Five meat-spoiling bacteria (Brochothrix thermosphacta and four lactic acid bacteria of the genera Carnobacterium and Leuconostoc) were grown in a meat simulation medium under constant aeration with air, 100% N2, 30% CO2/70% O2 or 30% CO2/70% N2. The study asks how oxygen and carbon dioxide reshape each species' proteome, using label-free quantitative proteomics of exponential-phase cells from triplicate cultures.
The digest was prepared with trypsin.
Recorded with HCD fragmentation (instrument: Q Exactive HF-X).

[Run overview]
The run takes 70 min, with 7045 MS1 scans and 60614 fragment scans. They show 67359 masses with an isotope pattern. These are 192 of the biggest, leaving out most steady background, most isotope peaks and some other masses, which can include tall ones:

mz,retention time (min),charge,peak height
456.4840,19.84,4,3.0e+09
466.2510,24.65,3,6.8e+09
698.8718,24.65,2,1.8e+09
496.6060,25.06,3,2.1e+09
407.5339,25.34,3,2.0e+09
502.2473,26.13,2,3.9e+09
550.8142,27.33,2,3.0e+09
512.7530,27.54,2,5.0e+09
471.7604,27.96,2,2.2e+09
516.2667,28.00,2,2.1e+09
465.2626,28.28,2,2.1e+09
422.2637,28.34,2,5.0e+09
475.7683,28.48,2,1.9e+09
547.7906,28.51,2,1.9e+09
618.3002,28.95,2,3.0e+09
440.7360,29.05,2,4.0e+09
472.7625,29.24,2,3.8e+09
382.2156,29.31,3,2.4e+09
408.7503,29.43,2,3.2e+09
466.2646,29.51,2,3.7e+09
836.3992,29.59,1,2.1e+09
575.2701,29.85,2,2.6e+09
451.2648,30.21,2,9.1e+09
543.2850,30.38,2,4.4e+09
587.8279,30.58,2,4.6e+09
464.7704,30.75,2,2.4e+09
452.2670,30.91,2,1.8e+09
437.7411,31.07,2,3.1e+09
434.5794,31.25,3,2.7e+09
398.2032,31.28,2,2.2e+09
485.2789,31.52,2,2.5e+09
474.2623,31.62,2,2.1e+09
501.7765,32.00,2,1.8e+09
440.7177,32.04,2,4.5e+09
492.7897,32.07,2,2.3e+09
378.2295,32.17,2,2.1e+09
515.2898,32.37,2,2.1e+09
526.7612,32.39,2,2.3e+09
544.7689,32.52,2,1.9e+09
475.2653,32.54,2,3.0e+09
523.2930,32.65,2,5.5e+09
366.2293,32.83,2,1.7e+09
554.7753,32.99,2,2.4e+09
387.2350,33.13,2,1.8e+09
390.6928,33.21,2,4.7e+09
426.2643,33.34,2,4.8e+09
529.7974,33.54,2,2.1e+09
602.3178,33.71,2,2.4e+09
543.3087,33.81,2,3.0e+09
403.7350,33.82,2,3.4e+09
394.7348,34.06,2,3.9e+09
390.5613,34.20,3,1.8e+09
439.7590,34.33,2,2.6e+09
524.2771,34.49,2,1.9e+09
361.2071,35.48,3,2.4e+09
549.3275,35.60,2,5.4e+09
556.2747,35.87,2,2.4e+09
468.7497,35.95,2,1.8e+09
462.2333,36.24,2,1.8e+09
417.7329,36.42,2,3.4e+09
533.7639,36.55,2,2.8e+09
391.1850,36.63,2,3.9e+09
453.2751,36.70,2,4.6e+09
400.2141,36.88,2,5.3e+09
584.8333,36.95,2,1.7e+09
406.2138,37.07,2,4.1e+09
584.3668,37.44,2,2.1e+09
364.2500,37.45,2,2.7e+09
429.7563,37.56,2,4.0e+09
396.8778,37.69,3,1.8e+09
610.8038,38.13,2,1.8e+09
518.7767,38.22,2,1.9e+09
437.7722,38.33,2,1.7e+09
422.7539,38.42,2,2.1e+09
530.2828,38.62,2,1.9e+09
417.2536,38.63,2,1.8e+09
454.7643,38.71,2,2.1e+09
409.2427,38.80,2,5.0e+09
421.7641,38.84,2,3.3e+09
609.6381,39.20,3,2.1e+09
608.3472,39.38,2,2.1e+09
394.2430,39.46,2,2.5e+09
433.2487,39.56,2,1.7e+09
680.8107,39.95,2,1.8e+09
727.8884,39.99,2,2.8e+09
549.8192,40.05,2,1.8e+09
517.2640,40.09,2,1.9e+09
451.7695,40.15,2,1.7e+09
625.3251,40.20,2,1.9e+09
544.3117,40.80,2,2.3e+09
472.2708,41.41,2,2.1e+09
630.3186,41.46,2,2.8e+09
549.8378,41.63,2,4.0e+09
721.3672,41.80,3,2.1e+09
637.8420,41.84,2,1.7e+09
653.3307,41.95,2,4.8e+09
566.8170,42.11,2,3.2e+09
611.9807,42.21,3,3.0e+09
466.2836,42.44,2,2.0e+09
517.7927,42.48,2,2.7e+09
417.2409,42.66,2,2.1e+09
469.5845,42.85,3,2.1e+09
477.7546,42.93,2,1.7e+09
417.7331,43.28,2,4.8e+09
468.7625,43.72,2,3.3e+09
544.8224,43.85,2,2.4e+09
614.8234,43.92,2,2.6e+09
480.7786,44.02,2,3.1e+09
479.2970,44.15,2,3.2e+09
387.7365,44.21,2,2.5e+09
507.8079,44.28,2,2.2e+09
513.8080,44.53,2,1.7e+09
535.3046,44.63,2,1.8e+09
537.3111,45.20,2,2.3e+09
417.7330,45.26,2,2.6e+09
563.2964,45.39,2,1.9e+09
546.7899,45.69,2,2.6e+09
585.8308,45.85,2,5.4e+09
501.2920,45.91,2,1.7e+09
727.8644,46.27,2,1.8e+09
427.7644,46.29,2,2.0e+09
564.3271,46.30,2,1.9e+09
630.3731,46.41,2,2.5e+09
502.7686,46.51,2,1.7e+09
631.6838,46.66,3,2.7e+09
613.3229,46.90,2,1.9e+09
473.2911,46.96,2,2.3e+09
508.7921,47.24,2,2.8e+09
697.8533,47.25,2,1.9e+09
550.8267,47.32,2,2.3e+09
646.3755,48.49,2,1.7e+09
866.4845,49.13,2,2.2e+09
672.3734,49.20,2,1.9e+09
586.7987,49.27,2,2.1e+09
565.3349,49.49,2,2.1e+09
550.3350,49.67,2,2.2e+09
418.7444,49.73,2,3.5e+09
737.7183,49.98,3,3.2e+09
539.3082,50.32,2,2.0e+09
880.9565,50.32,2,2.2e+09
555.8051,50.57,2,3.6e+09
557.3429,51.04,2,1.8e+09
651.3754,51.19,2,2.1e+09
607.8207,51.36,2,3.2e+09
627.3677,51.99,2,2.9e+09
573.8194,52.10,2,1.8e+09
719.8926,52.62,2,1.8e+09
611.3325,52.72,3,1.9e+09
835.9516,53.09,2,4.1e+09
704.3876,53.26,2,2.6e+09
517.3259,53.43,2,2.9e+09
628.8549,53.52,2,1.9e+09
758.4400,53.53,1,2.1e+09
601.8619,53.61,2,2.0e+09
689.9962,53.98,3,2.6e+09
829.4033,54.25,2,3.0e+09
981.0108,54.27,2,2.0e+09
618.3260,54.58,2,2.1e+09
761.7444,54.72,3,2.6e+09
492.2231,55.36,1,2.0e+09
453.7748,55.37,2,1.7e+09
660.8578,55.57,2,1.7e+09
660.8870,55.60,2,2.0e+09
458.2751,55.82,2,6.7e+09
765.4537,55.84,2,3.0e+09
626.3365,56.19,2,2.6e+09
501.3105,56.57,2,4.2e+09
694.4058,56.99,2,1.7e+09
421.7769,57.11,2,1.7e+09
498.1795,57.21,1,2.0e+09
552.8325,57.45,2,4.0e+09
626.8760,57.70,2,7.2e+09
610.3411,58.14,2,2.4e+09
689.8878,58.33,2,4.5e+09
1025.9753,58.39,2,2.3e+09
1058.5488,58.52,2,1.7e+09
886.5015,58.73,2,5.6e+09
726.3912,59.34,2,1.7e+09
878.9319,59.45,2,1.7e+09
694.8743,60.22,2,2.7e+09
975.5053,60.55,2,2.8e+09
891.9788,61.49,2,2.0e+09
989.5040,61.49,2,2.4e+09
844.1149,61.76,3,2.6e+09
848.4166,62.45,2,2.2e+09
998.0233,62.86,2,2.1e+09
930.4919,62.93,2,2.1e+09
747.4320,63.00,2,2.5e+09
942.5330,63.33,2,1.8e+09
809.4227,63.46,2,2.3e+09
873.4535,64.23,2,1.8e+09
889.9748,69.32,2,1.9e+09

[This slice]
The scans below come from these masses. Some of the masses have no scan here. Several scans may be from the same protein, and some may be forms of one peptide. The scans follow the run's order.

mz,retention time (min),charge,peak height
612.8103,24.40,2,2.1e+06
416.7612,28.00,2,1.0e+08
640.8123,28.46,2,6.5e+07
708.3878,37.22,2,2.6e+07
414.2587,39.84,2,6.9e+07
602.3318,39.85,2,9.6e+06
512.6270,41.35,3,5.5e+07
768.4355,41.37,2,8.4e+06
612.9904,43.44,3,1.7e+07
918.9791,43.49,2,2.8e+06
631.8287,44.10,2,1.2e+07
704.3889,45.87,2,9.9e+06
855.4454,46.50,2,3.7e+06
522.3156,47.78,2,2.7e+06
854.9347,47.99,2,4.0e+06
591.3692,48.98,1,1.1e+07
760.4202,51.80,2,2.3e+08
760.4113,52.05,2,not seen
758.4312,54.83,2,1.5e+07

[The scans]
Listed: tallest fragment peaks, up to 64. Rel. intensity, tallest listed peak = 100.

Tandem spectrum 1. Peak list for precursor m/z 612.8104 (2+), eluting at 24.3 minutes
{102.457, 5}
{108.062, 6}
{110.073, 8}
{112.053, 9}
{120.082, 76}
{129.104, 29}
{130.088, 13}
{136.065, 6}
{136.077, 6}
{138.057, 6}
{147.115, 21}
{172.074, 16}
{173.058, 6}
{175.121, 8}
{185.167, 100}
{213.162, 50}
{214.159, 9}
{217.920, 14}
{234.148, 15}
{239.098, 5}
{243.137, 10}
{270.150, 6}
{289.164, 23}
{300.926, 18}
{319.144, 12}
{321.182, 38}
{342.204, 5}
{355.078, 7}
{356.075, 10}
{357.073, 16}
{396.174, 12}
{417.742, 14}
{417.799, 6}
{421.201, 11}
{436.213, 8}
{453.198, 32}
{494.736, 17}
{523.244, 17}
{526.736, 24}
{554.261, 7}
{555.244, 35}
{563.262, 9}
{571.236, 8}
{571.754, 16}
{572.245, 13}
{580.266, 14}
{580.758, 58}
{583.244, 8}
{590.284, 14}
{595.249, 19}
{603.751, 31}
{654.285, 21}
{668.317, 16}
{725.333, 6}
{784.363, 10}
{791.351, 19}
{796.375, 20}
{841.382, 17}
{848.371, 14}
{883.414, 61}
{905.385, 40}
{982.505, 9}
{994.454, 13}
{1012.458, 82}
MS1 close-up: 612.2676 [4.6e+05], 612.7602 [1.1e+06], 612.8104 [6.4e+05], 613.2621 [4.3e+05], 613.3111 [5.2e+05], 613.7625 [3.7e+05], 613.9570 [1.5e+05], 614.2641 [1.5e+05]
Likeliest peptide: VIESQN[-17.0265]GPQGGR
How sure: weak, 50%
Close rivals: VIESQNGPQ[-17.0265]GGR, very weak, 20%
Protein: S-ribosylhomocysteine lyase (luxS, A0AB35G1I3), if the peptide is right
Matched peaks (first sequence): 185.17: a2 | 1012.46: y10 | 883.41: y9 | 213.16: b2 | 289.16: y3 | 796.38: y8 | 791.35: b8-17 | 668.32: y7 | 994.45: y10-18 | 563.26: y11^2+ | 175.12: y1 | 554.26: y11-18^2+ | 342.20: b3

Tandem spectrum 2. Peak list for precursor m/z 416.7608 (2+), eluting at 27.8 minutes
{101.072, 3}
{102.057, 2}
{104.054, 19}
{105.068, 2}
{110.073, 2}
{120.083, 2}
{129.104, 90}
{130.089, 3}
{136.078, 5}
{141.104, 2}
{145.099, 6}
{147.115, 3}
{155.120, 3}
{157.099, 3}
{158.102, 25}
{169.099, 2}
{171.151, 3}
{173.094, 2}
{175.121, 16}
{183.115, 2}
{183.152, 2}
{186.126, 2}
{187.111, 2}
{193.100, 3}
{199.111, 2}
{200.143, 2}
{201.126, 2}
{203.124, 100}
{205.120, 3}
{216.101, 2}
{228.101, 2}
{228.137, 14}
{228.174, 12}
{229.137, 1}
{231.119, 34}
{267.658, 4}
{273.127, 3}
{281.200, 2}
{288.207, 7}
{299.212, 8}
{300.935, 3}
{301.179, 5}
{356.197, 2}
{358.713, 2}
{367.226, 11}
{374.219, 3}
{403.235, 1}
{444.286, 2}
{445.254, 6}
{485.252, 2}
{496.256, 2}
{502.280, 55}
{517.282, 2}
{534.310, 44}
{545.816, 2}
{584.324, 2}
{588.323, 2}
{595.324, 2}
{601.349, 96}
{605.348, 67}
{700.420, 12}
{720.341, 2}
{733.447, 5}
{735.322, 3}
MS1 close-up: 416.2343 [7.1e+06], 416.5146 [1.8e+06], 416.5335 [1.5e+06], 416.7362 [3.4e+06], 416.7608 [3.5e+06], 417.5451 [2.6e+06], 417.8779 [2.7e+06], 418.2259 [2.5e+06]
Likeliest peptide: VKAPYVR
How sure: strong, 95%
Close rivals: none
Protein: S-ribosylhomocysteine lyase (luxS, A0AB35G1I3)
Matched peaks: 605.35: y5 | 534.31: y4 | 175.12: y1 | 228.17: b2 | 367.23: y6^2+ | 299.21: b3 | 733.45: y6 | 136.08: imm. Y | 267.66: y4^2+ | 281.20: b3-18 | 358.71: y6-17^2+ | 588.32: y5-17 | 517.28: y4-17
Likely co-fragmented peptide: MVVGAQAR/2 at m/z 416.23, with 231.12: b2 | 374.22: y3 | 445.25: y4 | 502.28: y5 | 601.35: y6 | 700.42: y7

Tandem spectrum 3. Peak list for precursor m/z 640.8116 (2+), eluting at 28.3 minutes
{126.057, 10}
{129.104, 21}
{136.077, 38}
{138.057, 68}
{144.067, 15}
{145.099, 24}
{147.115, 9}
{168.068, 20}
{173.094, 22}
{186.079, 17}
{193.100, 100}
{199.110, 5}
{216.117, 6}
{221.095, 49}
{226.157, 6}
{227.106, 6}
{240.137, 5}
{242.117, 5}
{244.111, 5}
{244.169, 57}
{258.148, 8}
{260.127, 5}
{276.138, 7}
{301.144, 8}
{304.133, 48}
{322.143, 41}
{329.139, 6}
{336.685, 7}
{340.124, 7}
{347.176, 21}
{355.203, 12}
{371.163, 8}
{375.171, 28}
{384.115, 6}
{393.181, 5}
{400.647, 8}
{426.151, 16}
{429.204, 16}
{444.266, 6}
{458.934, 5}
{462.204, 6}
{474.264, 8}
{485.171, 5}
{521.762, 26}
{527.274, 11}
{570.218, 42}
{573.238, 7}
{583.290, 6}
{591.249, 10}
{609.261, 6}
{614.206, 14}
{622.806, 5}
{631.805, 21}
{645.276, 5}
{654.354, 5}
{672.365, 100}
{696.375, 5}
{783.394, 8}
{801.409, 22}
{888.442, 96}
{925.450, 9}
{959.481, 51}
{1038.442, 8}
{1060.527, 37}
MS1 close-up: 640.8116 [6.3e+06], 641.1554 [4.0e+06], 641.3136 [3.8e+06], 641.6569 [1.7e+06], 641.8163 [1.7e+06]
Likeliest peptide: GYTASEPTTEPK
How sure: very strong, 99%
Close rivals: none
Protein: YbbR-like protein (KIJ12_09245, A0A9Q3SYK5)
Matched peaks: 672.37: y6 | 193.10: a2 | 888.44: y8 | 244.17: y2 | 959.48: y9 | 221.10: b2 | 304.13: b3-18 | 322.14: b3 | 136.08: imm. Y | 1060.53: y10 | 375.17: b4-18 | 521.76: y10-18^2+ | 145.10: internal TA-28 | 801.41: y7 | 173.09: internal TA | 129.10: y1-18 | 631.81: parent-18^2+ | 429.20: internal EPTT | 355.20: y3-18 | 591.25: b6-18 | 147.12: y1 | 474.26: y4 | 783.39: y7-18 | 336.69: y6^2+ | 227.11: internal EP | 226.16: y2-18 | 462.20: b5-18 | 609.26: b6 | 393.18: b4 | 260.13: internal TAS | 242.12: internal TAS-18 | 199.11: internal PT | 654.35: y6-18

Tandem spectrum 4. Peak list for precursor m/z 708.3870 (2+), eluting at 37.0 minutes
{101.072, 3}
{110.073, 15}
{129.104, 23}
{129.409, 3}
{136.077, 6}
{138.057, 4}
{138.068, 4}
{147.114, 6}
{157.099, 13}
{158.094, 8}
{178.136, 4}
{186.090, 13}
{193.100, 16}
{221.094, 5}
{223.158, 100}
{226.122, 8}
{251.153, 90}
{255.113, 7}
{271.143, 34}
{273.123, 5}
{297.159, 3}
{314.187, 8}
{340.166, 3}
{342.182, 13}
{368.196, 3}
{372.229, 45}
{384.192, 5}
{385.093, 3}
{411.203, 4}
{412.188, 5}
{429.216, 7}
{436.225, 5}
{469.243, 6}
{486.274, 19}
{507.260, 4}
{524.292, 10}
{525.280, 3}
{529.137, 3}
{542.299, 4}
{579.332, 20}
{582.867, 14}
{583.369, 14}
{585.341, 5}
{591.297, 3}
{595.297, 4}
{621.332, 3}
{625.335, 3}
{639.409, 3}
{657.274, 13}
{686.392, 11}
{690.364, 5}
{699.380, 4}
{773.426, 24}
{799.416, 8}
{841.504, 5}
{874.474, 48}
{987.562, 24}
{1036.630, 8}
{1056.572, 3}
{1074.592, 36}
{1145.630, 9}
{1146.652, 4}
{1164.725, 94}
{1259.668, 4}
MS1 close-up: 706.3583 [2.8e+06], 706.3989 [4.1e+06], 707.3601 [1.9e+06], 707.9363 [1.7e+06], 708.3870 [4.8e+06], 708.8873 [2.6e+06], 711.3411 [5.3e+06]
Likeliest peptide: GVNASLTSTVNPQK
How sure: very strong, 99%
Close rivals: none
Protein: YbbR-like protein (KIJ12_09245, A0A9Q3SYK5)
Matched peaks: 874.47: y8 | 372.23: y3 | 1074.59: y10 | 271.14: b3 | 773.43: y7 | 987.56: y9 | 129.10: a2 | 486.27: y4 | 342.18: b4 | 186.09: internal NA | 157.10: b2 | 686.39: y6 | 524.29: b6-18 | 1145.63: y11 | 314.19: a4 | 226.12: internal PQ | 158.09: internal NA-28 | 255.11: internal NAS-18 | 429.22: b5 | 147.11: y1 | 469.24: y4-17 | 585.34: y5 | 412.19: b5-17 | 273.12: internal NAS | 542.30: b6 | 1259.67: y12 | 411.20: b5-18 | 699.38: parent-18^2+ | 625.34: b7-18 | 621.33: y12-18^2+ | 101.07: imm. Q | 340.17: internal NPQ | 1056.57: y10-18

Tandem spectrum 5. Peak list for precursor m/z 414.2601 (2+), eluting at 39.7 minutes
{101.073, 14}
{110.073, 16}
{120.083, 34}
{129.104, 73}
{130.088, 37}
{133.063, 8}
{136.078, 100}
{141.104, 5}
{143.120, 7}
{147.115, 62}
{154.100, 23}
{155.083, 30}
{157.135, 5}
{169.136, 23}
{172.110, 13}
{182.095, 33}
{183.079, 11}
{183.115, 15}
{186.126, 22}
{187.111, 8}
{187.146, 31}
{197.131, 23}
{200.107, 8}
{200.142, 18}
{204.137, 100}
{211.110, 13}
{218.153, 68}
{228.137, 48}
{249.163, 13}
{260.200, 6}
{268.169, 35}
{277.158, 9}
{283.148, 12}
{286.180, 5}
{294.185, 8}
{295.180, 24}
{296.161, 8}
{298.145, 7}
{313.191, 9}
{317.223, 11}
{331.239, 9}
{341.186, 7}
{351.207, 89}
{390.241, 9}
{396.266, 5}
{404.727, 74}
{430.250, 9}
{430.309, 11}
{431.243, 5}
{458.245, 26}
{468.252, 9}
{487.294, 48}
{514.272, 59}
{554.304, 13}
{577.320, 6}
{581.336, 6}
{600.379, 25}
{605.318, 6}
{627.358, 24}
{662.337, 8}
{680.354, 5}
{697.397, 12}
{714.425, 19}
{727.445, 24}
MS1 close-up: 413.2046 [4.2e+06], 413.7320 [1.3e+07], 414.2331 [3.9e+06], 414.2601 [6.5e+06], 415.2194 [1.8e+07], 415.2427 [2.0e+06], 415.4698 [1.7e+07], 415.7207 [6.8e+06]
Likeliest peptide: LNLPSGVK
How sure: strong, 95%
Close rivals: none
Protein: YbbR-like protein (KIJ12_09245, A0A9Q3SYK5)
Matched peaks: 129.10: y1-18 | 147.12: y1 | 487.29: y5 | 228.14: b2 | 130.09: y1-17 | 600.38: y6 | 714.43: y7 | 200.14: a2 | 211.11: b2-17 | 697.40: y7-17 | 390.24: y4 | 187.11: y4-17^2+ | 341.19: internal PSGV | 286.18: y3-17
Likely co-fragmented peptide: QALYFGK/2 at m/z 413.73, with 200.11: b2 | 204.14: y2 | 313.19: b3 | 351.21: y3 | 514.27: y4 | 627.36: y5 | 680.35: b6

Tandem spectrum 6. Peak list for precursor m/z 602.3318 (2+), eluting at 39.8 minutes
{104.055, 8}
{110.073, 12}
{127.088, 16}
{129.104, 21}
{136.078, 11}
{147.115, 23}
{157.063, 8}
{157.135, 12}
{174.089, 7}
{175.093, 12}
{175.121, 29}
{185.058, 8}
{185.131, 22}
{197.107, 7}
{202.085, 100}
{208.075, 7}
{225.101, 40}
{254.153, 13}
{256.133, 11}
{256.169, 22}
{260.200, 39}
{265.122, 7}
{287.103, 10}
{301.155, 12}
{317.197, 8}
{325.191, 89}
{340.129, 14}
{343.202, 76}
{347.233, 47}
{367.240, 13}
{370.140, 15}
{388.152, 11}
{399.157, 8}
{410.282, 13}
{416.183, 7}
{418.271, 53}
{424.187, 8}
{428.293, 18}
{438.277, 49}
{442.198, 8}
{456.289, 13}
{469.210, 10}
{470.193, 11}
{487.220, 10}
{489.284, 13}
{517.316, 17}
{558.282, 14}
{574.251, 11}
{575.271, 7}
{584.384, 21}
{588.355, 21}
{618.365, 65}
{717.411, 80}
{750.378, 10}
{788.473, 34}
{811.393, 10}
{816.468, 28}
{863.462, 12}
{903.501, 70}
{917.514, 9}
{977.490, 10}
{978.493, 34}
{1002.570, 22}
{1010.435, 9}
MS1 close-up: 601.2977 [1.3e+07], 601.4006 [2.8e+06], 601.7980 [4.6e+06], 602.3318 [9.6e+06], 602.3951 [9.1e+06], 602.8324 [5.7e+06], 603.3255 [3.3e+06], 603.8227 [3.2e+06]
Likeliest peptide: SNVDAVTSIAAR
How sure: strong, 90%
Close rivals: none
Protein: YbbR-like protein (KIJ12_09245, A0A9Q3SYK5)
Matched peaks: 202.09: b2 | 343.20: internal SIAA | 903.50: y9 | 618.37: y6 | 788.47: y8 | 175.12: y1 | 256.17: internal IAA | 1002.57: y10 | 517.32: y5 | 301.16: b3 | 470.19: b5-17 | 469.21: b5-18 | 487.22: b5 | 185.06: b2-17 | 399.16: b4-17 | 317.20: y3 | 174.09: a2 | 416.18: b4

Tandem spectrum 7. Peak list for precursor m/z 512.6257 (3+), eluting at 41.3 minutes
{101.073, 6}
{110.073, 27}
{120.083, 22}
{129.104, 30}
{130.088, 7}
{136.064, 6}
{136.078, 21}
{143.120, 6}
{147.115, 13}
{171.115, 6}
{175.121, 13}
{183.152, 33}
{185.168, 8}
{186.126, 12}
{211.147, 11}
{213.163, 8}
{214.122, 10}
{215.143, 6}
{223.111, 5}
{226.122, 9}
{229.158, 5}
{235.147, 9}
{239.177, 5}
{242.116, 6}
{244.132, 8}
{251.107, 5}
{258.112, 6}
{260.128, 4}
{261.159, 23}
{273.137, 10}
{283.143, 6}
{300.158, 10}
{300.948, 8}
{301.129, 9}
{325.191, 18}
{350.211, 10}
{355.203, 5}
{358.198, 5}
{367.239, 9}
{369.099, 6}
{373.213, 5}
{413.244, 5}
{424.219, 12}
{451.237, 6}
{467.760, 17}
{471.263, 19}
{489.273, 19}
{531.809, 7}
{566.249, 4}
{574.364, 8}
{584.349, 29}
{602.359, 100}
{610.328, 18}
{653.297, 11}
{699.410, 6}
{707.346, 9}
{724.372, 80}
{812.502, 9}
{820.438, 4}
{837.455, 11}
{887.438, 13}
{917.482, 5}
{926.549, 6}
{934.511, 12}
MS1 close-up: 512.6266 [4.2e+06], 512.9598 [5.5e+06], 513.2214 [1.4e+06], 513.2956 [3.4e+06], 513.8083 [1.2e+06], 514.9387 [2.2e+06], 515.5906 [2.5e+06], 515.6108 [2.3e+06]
Likeliest peptide: KTSATLPINVSYNK
How sure: very strong, 99%
Close rivals: none
Protein: YbbR-like protein (KIJ12_09245, A0A9Q3SYK5)
Matched peaks: 602.36: b6 | 724.37: y6 | 183.15: internal LP-28 | 129.10: y1-18 | 584.35: b6-18 | 261.16: y2 | 136.08: imm. Y | 471.26: b5-18 | 489.27: b5 | 325.19: internal PIN | 610.33: y5 | 467.76: y8^2+ | 147.12: y1 | 934.51: y8 | 186.13: internal NV-28 | 837.46: y7 | 211.15: internal LP | 350.21: b7^2+ | 300.16: b3-17 | 214.12: internal NV | 707.35: y6-17 | 812.50: b8 | 244.13: y2-17 | 574.36: a6 | 130.09: y1-17 | 926.55: b9 | 215.14: internal TL | 242.12: internal TSA-18 | 699.41: b7 | 373.21: internal SATL | 223.11: internal SY-28 | 917.48: y8-17 | 251.11: internal SY | 260.13: internal TSA | 820.44: y7-17

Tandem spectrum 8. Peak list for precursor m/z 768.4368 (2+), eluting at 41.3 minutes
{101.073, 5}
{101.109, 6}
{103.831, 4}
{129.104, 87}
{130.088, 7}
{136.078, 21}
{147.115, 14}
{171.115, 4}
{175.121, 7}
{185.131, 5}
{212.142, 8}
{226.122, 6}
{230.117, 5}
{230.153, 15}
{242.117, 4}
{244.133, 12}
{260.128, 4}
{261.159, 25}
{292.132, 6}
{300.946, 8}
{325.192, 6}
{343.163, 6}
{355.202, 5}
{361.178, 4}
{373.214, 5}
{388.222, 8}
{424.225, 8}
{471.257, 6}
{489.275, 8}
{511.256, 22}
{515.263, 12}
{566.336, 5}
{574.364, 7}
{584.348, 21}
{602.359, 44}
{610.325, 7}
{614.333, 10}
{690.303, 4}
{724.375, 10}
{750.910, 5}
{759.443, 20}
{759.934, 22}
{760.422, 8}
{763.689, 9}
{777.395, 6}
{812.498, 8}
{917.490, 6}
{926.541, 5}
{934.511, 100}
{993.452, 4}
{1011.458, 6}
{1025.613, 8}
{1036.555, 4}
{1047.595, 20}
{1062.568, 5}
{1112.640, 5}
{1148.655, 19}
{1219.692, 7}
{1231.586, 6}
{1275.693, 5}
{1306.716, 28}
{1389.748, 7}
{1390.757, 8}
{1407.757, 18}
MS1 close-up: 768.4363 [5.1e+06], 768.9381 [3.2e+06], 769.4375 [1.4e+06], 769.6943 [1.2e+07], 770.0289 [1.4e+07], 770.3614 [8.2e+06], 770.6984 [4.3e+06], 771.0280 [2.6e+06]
The same neutral mass as scan 7, at another charge and at about the same time. The peaks in common include that scan's b6, b8, b9, y1, y2, y5, y6 and y8.
Likeliest peptide: KTSATLPINVSYNK
How sure: very strong, 99%
Close rivals: none
Protein: YbbR-like protein (KIJ12_09245, A0A9Q3SYK5)
Matched peaks: 934.51: y8 | 129.10: y1-18 | 602.36: b6 | 1306.72: y12 | 261.16: y2 | 511.26: y4 | 584.35: b6-18 | 136.08: imm. Y | 1047.60: y9 | 1148.66: y10 | 1407.76: y13 | 230.15: b2 | 147.12: y1 | 244.13: y2-17 | 724.38: y6 | 424.23: y3 | 388.22: b4 | 212.14: b2-18 | 1025.61: b10 | 489.28: b5 | 812.50: b8 | 1390.76: y13-17 | 574.36: a6 | 1219.69: y11 | 610.33: y5 | 1389.75: b13 | 130.09: y1-17 | 101.11: a1 | 917.49: y8-17 | 471.26: b5-18 | 325.19: internal PIN | 1112.64: b11 | 373.21: internal SATL | 926.54: b9 | 242.12: internal TSA-18 | 260.13: internal TSA | 361.18: internal TSAT

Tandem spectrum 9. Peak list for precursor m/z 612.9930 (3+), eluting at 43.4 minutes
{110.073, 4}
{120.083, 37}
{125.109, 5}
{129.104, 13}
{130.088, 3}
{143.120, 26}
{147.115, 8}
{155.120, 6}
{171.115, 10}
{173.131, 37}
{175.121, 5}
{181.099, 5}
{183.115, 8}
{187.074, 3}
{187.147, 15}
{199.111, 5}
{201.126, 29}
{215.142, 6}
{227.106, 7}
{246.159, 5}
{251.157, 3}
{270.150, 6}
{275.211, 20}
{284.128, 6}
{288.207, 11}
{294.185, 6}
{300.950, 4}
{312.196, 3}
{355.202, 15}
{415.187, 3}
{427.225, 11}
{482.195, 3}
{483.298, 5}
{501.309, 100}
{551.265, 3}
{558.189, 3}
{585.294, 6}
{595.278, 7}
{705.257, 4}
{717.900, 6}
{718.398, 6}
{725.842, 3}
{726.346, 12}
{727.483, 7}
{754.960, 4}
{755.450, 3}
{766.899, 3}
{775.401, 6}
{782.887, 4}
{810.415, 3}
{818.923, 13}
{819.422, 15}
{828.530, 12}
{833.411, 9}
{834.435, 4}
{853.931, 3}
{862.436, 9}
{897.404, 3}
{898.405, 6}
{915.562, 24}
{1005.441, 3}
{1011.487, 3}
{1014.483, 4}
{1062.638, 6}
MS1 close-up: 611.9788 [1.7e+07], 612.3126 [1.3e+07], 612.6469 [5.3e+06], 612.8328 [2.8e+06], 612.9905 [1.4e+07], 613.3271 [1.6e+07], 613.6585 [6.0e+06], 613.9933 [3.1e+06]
Likeliest peptide: LSSN[+0.9840]GSNNFSTIIPEKK
How sure: strong, 95%
Close rivals: none
Protein: YbbR-like protein (KIJ12_09245, A0A9Q3SYK5)
Matched peaks: 501.31: y4 | 120.08: imm. F | 173.13: a2 | 201.13: b2 | 915.56: y8 | 275.21: y2 | 355.20: internal PEK | 819.42: y15^2+ 13C | 187.15: internal TI-28 | 818.92: y15^2+ | 129.10: y1-18 | 828.53: y7 | 862.44: y16^2+ | 147.12: y1 | 183.12: b2-18 | 727.48: y6 | 227.11: internal PE | 1062.64: y9 | 215.14: internal TI | 775.40: y14^2+ | 270.15: b3-18 | 199.11: internal PE-28 | 483.30: y4-18 | 251.16: y4^2+ | 853.93: y16-17^2+ | 130.09: y1-17 | 810.42: y15-17^2+ | 766.90: y14-17^2+

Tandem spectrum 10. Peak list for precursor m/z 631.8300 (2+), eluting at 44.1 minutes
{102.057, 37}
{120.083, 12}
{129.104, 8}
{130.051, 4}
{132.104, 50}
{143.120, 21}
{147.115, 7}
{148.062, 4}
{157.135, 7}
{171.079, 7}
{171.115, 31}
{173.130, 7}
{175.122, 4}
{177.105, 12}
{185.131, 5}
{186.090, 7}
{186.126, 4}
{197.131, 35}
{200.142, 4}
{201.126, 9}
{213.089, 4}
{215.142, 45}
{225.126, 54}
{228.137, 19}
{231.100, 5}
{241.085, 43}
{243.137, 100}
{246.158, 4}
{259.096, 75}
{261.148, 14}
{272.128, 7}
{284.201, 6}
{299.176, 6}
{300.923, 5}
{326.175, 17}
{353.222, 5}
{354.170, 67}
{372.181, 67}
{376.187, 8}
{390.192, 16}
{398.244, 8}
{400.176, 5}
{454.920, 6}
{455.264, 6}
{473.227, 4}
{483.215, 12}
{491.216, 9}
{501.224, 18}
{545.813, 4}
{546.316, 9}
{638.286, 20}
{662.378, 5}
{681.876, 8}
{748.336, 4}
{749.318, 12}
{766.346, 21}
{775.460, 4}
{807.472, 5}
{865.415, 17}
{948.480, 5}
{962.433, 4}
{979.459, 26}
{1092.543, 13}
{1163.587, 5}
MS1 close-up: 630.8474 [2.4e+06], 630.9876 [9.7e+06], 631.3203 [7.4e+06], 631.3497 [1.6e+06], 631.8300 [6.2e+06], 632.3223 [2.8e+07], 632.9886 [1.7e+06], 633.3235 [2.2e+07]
Likeliest peptide: VALNVQFDNDK
How sure: very strong, 99%
Close rivals: none
Protein: YbbR-like protein (KIJ12_09245, A0A9Q3SYK5)
Matched peaks: 171.12: b2 | 979.46: y8 | 766.35: y6 | 143.12: a2 | 638.29: y5 | 865.42: y7 | 1092.54: y9 | 120.08: imm. F | 749.32: y6-17 | 491.22: y4 | 376.19: y3 | 129.10: y1-18 | 398.24: b4 | 147.12: y1 | 299.18: internal ALN | 284.20: b3 | 455.26: internal LNVQ | 1163.59: y10 | 748.34: y6-18 | 962.43: y8-17

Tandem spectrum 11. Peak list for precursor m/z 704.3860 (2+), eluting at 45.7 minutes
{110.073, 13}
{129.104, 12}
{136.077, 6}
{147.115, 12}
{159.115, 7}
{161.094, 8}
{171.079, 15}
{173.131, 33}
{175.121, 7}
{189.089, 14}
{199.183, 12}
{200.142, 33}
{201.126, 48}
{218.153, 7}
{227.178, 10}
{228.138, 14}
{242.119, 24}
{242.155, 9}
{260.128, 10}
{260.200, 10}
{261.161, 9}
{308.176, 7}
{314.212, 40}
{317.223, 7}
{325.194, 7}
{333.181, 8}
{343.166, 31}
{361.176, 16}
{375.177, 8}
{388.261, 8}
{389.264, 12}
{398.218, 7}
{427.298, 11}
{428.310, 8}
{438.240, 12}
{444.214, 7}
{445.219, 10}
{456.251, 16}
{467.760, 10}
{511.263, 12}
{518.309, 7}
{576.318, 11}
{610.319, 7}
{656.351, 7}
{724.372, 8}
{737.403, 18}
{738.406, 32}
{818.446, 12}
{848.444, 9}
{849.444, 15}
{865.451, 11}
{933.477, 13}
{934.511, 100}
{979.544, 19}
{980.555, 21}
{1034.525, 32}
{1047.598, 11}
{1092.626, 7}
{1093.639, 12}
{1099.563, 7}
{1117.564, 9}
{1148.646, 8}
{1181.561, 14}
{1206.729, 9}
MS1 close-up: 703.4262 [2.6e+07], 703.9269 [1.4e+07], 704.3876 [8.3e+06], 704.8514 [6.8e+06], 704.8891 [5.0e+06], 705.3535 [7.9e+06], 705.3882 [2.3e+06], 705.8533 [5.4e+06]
Against scan 7, the neutral mass is about 128.10 Da lighter. Shared peaks include that scan's y1, y2, y6, y8 and y8^2+. Shifted by that mass: that scan's b5 to 361.18 (b4 here).
Likeliest peptide: TSATLPINVSYNK
How sure: very strong, 99%
Close rivals: none
Protein: YbbR-like protein (KIJ12_09245, A0A9Q3SYK5)
Matched peaks: 934.51: y8 | 343.17: b4-18 | 242.12: b3-18 | 361.18: b4 | 456.25: b5-18 | 171.08: b2-18 | 189.09: b2 | 129.10: y1-18 | 147.12: y1 | 511.26: y4 | 1047.60: y9 | 467.76: y8^2+ | 260.13: b3 | 261.16: y2 | 1148.65: y10 | 724.37: y6 | 161.09: a2 | 333.18: a4 | 325.19: internal PIN | 136.08: imm. Y
Likely co-fragmented peptide: NLM[+15.9949]TDLENSSLR/2 at m/z 704.85, with 175.12: y1 | 228.14: b2 | 375.18: b3 | 576.32: y5 | 818.45: y7 | 933.48: y8 | 1034.53: y9 | 1181.56: y10

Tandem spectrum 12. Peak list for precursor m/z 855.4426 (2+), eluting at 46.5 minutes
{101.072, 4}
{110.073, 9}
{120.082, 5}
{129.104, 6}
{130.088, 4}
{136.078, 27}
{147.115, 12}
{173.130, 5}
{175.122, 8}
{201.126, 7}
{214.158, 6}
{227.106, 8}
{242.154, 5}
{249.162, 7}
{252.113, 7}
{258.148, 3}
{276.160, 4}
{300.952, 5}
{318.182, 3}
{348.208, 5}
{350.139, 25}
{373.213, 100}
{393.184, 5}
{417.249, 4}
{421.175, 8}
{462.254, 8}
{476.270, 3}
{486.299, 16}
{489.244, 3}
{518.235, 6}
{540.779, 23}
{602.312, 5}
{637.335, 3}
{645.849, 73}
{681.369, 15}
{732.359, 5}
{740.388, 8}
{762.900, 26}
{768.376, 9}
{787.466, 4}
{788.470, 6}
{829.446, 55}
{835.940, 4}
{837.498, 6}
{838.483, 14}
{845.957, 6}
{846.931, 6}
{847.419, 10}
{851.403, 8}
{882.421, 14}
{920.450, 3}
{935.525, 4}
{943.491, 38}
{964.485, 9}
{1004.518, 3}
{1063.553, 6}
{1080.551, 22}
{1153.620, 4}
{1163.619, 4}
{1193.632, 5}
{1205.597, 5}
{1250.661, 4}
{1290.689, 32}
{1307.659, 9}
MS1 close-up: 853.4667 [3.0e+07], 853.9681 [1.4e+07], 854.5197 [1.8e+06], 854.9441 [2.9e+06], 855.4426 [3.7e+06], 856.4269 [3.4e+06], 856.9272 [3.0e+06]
Likeliest peptide: LSSNGSN[+0.9840]NFSTIIPEK isolated at M+1
How sure: weak, 45%
Close rivals: LSSNGSNN[+0.9840]FSTIIPEK isolated at M+1, weak, 40%
Protein: YbbR-like protein (KIJ12_09245, A0A9Q3SYK5)
Matched peaks (first sequence): 373.21: y3 | 486.30: y4 | 147.12: y1 | 1307.66: y12 | 201.13: b2 | 129.10: y1-18 | 788.47: y7 13C | 120.08: imm. F | 173.13: a2 | 130.09: y1-17 | 1163.62: y10 | 787.47: y7 | 276.16: y2 | 258.15: y2-18

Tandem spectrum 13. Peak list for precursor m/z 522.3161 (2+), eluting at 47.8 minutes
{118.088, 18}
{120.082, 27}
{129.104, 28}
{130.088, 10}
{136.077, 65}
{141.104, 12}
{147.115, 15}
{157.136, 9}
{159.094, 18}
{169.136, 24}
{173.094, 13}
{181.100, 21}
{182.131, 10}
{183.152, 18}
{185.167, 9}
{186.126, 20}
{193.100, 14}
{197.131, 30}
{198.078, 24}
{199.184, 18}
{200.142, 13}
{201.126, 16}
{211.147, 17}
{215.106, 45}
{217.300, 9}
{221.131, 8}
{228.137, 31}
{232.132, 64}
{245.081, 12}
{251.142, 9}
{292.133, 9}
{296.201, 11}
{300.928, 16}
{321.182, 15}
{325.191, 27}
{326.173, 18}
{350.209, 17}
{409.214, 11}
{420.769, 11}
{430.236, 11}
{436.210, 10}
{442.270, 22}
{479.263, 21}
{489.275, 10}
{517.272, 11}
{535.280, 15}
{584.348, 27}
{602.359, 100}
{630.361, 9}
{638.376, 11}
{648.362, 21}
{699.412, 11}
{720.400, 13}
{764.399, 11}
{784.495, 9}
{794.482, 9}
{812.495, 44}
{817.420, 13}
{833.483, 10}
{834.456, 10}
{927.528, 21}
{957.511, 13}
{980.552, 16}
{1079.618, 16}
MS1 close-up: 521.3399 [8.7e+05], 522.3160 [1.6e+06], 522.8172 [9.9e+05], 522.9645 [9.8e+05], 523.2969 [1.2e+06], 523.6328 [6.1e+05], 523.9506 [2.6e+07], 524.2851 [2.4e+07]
Against scan 7, the neutral mass is about 492.24 Da lighter. Recurring here: that scan's b5, b6, b7, b7^2+ and b8. Moved by the same mass: that scan's y5 to 118.09 (y1 here), y6 to 232.13 (y2 here), y8 to 442.27 (y4 here).
Likeliest peptide: KTSATLPINV
How sure: very strong, 99%
Close rivals: none
Protein: YbbR-like protein (KIJ12_09245, A0A9Q3SYK5)
Matched peaks: 602.36: b6 | 232.13: y2 | 215.11: y2-17 | 812.50: b8 | 584.35: b6-18 | 325.19: internal PIN | 442.27: y4 | 118.09: y1 | 350.21: b7^2+ | 699.41: b7 | 489.28: b5 | 794.48: b8-18

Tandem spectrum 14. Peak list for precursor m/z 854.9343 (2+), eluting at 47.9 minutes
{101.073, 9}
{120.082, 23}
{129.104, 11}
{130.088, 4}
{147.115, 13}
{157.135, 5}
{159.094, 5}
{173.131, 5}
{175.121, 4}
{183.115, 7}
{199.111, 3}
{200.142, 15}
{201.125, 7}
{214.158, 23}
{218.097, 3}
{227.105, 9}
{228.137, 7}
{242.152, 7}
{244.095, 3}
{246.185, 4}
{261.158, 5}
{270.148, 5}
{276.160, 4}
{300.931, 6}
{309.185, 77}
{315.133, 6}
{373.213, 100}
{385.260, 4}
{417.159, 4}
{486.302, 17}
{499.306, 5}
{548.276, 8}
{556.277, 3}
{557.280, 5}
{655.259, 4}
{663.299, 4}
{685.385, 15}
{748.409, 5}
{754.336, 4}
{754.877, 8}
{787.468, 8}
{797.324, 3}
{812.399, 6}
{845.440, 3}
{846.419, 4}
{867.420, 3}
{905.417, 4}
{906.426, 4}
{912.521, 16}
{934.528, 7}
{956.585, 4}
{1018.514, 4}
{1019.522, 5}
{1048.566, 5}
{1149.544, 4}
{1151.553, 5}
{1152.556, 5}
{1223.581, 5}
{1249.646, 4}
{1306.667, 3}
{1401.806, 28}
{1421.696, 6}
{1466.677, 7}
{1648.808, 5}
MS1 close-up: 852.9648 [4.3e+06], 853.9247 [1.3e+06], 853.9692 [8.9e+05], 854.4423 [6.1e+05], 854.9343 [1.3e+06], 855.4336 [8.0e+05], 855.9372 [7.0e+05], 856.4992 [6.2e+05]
Compared with scan 9, the neutral mass is about 128.10 Da lighter. Shared peaks include that scan's b2 and y1. Shifted by that mass, divided by the ion's charge: that scan's y4 to 373.21 (y3 here), y8 to 787.47 (y7 here), y9 to 934.53 (y8 here), y15^2+ to 754.88 (y14^2+ here).
Likeliest peptide: LSSN[+0.9840]GSNNFSTIIPEK
How sure: strong, 90%
Close rivals: none
Protein: YbbR-like protein (KIJ12_09245, A0A9Q3SYK5)
Matched peaks: 373.21: y3 | 120.08: imm. F | 486.30: y4 | 147.12: y1 | 129.10: y1-18 | 787.47: y7 | 754.88: y14^2+ | 201.13: b2 | 934.53: y8 | 183.12: b2-18 | 1421.70: y13 | 173.13: a2 | 1223.58: b12 | 270.15: b3-18 | 1048.57: y9 | 1249.65: y11 | 130.09: y1-17 | 276.16: y2 | 846.42: parent-17^2+ | 1306.67: y12

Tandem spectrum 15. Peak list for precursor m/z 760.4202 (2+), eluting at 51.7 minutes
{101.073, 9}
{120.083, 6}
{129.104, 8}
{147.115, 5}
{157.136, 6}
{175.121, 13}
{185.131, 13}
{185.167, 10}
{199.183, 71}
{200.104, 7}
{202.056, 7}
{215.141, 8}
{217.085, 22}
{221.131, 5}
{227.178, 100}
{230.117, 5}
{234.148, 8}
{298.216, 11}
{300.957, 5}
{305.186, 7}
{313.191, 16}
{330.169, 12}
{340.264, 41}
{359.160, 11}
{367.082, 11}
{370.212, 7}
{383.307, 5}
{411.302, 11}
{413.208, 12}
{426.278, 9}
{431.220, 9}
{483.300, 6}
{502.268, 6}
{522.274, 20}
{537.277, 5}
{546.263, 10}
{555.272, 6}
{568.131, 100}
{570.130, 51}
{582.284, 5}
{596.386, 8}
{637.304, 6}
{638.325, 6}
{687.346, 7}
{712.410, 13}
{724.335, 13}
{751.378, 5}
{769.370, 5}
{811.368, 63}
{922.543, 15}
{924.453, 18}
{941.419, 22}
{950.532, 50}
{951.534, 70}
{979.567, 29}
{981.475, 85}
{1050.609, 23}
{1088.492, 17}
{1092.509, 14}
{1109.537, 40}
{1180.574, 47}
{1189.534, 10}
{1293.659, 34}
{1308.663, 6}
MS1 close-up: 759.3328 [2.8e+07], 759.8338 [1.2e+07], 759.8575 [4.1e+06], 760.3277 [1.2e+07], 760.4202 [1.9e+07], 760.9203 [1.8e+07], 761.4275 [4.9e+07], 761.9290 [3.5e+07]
Likeliest peptide: IILAQGISSDAFER
How sure: very strong, 99%
Close rivals: none
Protein: S-ribosylhomocysteine lyase (luxS, A0AB35G1I3)
Matched peaks: 227.18: b2 | 981.48: y9 | 199.18: a2 | 811.37: y7 | 1180.57: y11 | 340.26: b3 | 1109.54: y10 | 1293.66: y12 | 522.27: y4 | 924.45: y8 | 313.19: internal LAQ | 1092.51: y10-17 | 724.34: y6 | 185.13: internal LA | 175.12: y1 | 411.30: b4 | 298.22: internal ILA | 546.26: y10-18^2+ | 426.28: internal ILAQ | 101.07: imm. Q | 596.39: b6 | 370.21: internal LAQG | 200.10: internal AQ | 120.08: imm. F | 637.30: y5 | 555.27: y10^2+ | 157.14: internal LA-28 | 638.33: y12-18^2+ | 383.31: a4
Likely co-fragmented peptide: TDLTFGDMTTMASK/2 at m/z 759.86, with 147.12: y1 | 217.09: b2 | 234.15: y2 | 305.19: y3 | 330.17: b3 | 431.22: b4 | 537.28: y5 | 769.37: y7 | 941.42: y9 | 1088.49: y10 | 1189.53: y11

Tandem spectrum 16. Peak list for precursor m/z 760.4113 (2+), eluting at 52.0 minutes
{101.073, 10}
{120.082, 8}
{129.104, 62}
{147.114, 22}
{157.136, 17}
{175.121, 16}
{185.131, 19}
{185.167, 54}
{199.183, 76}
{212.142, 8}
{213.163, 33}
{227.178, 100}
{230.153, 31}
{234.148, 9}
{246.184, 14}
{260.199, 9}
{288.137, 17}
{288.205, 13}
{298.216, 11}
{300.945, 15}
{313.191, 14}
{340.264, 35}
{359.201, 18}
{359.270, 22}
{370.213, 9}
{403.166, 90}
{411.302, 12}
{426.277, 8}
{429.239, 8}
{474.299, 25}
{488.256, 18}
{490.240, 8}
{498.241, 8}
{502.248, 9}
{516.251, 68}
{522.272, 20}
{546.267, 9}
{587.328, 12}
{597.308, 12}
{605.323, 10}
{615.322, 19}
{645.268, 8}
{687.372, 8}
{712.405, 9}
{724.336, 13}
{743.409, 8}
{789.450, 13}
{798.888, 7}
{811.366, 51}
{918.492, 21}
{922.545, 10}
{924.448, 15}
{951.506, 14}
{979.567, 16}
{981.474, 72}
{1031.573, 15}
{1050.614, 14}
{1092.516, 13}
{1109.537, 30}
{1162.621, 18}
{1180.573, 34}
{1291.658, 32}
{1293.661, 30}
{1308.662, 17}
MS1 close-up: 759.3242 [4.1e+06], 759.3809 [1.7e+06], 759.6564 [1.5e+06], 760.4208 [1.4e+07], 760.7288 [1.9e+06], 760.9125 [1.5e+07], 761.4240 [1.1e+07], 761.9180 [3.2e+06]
The same precursor as scan 15 and at about the same time. Shared peaks include scan 15's y4, y6, y7, y8, y9, y10, y11 and y12.
Likeliest peptide: IILAQGISSDAFER
How sure: strong, 90%
Close rivals: none
Protein: S-ribosylhomocysteine lyase (luxS, A0AB35G1I3)
Matched peaks: 227.18: b2 | 199.18: a2 | 981.47: y9 | 811.37: y7 | 340.26: b3 | 1180.57: y11 | 1109.54: y10 | 1293.66: y12 | 522.27: y4 | 175.12: y1 | 924.45: y8 | 313.19: internal LAQ | 724.34: y6 | 1092.52: y10-17 | 411.30: b4 | 298.22: internal ILA | 101.07: imm. Q | 546.27: y10-18^2+ | 370.21: internal LAQG | 120.08: imm. F | 426.28: internal ILAQ

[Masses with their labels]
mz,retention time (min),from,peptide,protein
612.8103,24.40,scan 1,VIESQN[-17.0265]GPQGGR (uncertain),"luxS, if the peptide is right"
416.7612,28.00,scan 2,VKAPYVR,luxS
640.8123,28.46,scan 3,GYTASEPTTEPK,YbbR-like protein (A0A9Q3SYK5)
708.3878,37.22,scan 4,GVNASLTSTVNPQK,YbbR-like protein (A0A9Q3SYK5)
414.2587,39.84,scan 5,LNLPSGVK,YbbR-like protein (A0A9Q3SYK5)
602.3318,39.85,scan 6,SNVDAVTSIAAR,YbbR-like protein (A0A9Q3SYK5)
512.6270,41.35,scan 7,KTSATLPINVSYNK,YbbR-like protein (A0A9Q3SYK5)
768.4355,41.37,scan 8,KTSATLPINVSYNK,YbbR-like protein (A0A9Q3SYK5)
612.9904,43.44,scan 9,LSSN[+0.9840]GSNNFSTIIPEKK,YbbR-like protein (A0A9Q3SYK5)
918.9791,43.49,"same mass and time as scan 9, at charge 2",LSSN[+0.9840]GSNNFSTIIPEKK,YbbR-like protein (A0A9Q3SYK5)
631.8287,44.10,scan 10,VALNVQFDNDK,YbbR-like protein (A0A9Q3SYK5)
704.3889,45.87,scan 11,TSATLPINVSYNK,YbbR-like protein (A0A9Q3SYK5)
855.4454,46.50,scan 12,LSSNGSN[+0.9840]NFSTIIPEK isolated at M+1 (uncertain),YbbR-like protein (A0A9Q3SYK5)
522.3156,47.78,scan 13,KTSATLPINV,YbbR-like protein (A0A9Q3SYK5)
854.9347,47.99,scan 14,LSSN[+0.9840]GSNNFSTIIPEK,YbbR-like protein (A0A9Q3SYK5)
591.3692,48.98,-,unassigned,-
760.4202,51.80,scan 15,IILAQGISSDAFER,luxS
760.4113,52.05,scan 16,IILAQGISSDAFER,luxS
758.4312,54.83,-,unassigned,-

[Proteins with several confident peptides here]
- Scans 2, 15 and 16: 2 peptides of S-ribosylhomocysteine lyase (luxS, A0AB35G1I3). These scans cover residues 16-22 and 142-155 of its 158 residues. Scan 1 may belong here too.
- Scans 3, 4, 5, 6, 7, 8, 9, 10, 11, 12, 13 and 14: 10 peptides of YbbR-like protein (KIJ12_09245, A0A9Q3SYK5). These scans cover residues 34-50, 55-65, 117-130, 138-151, 157-168 and 177-196 of its 359 residues.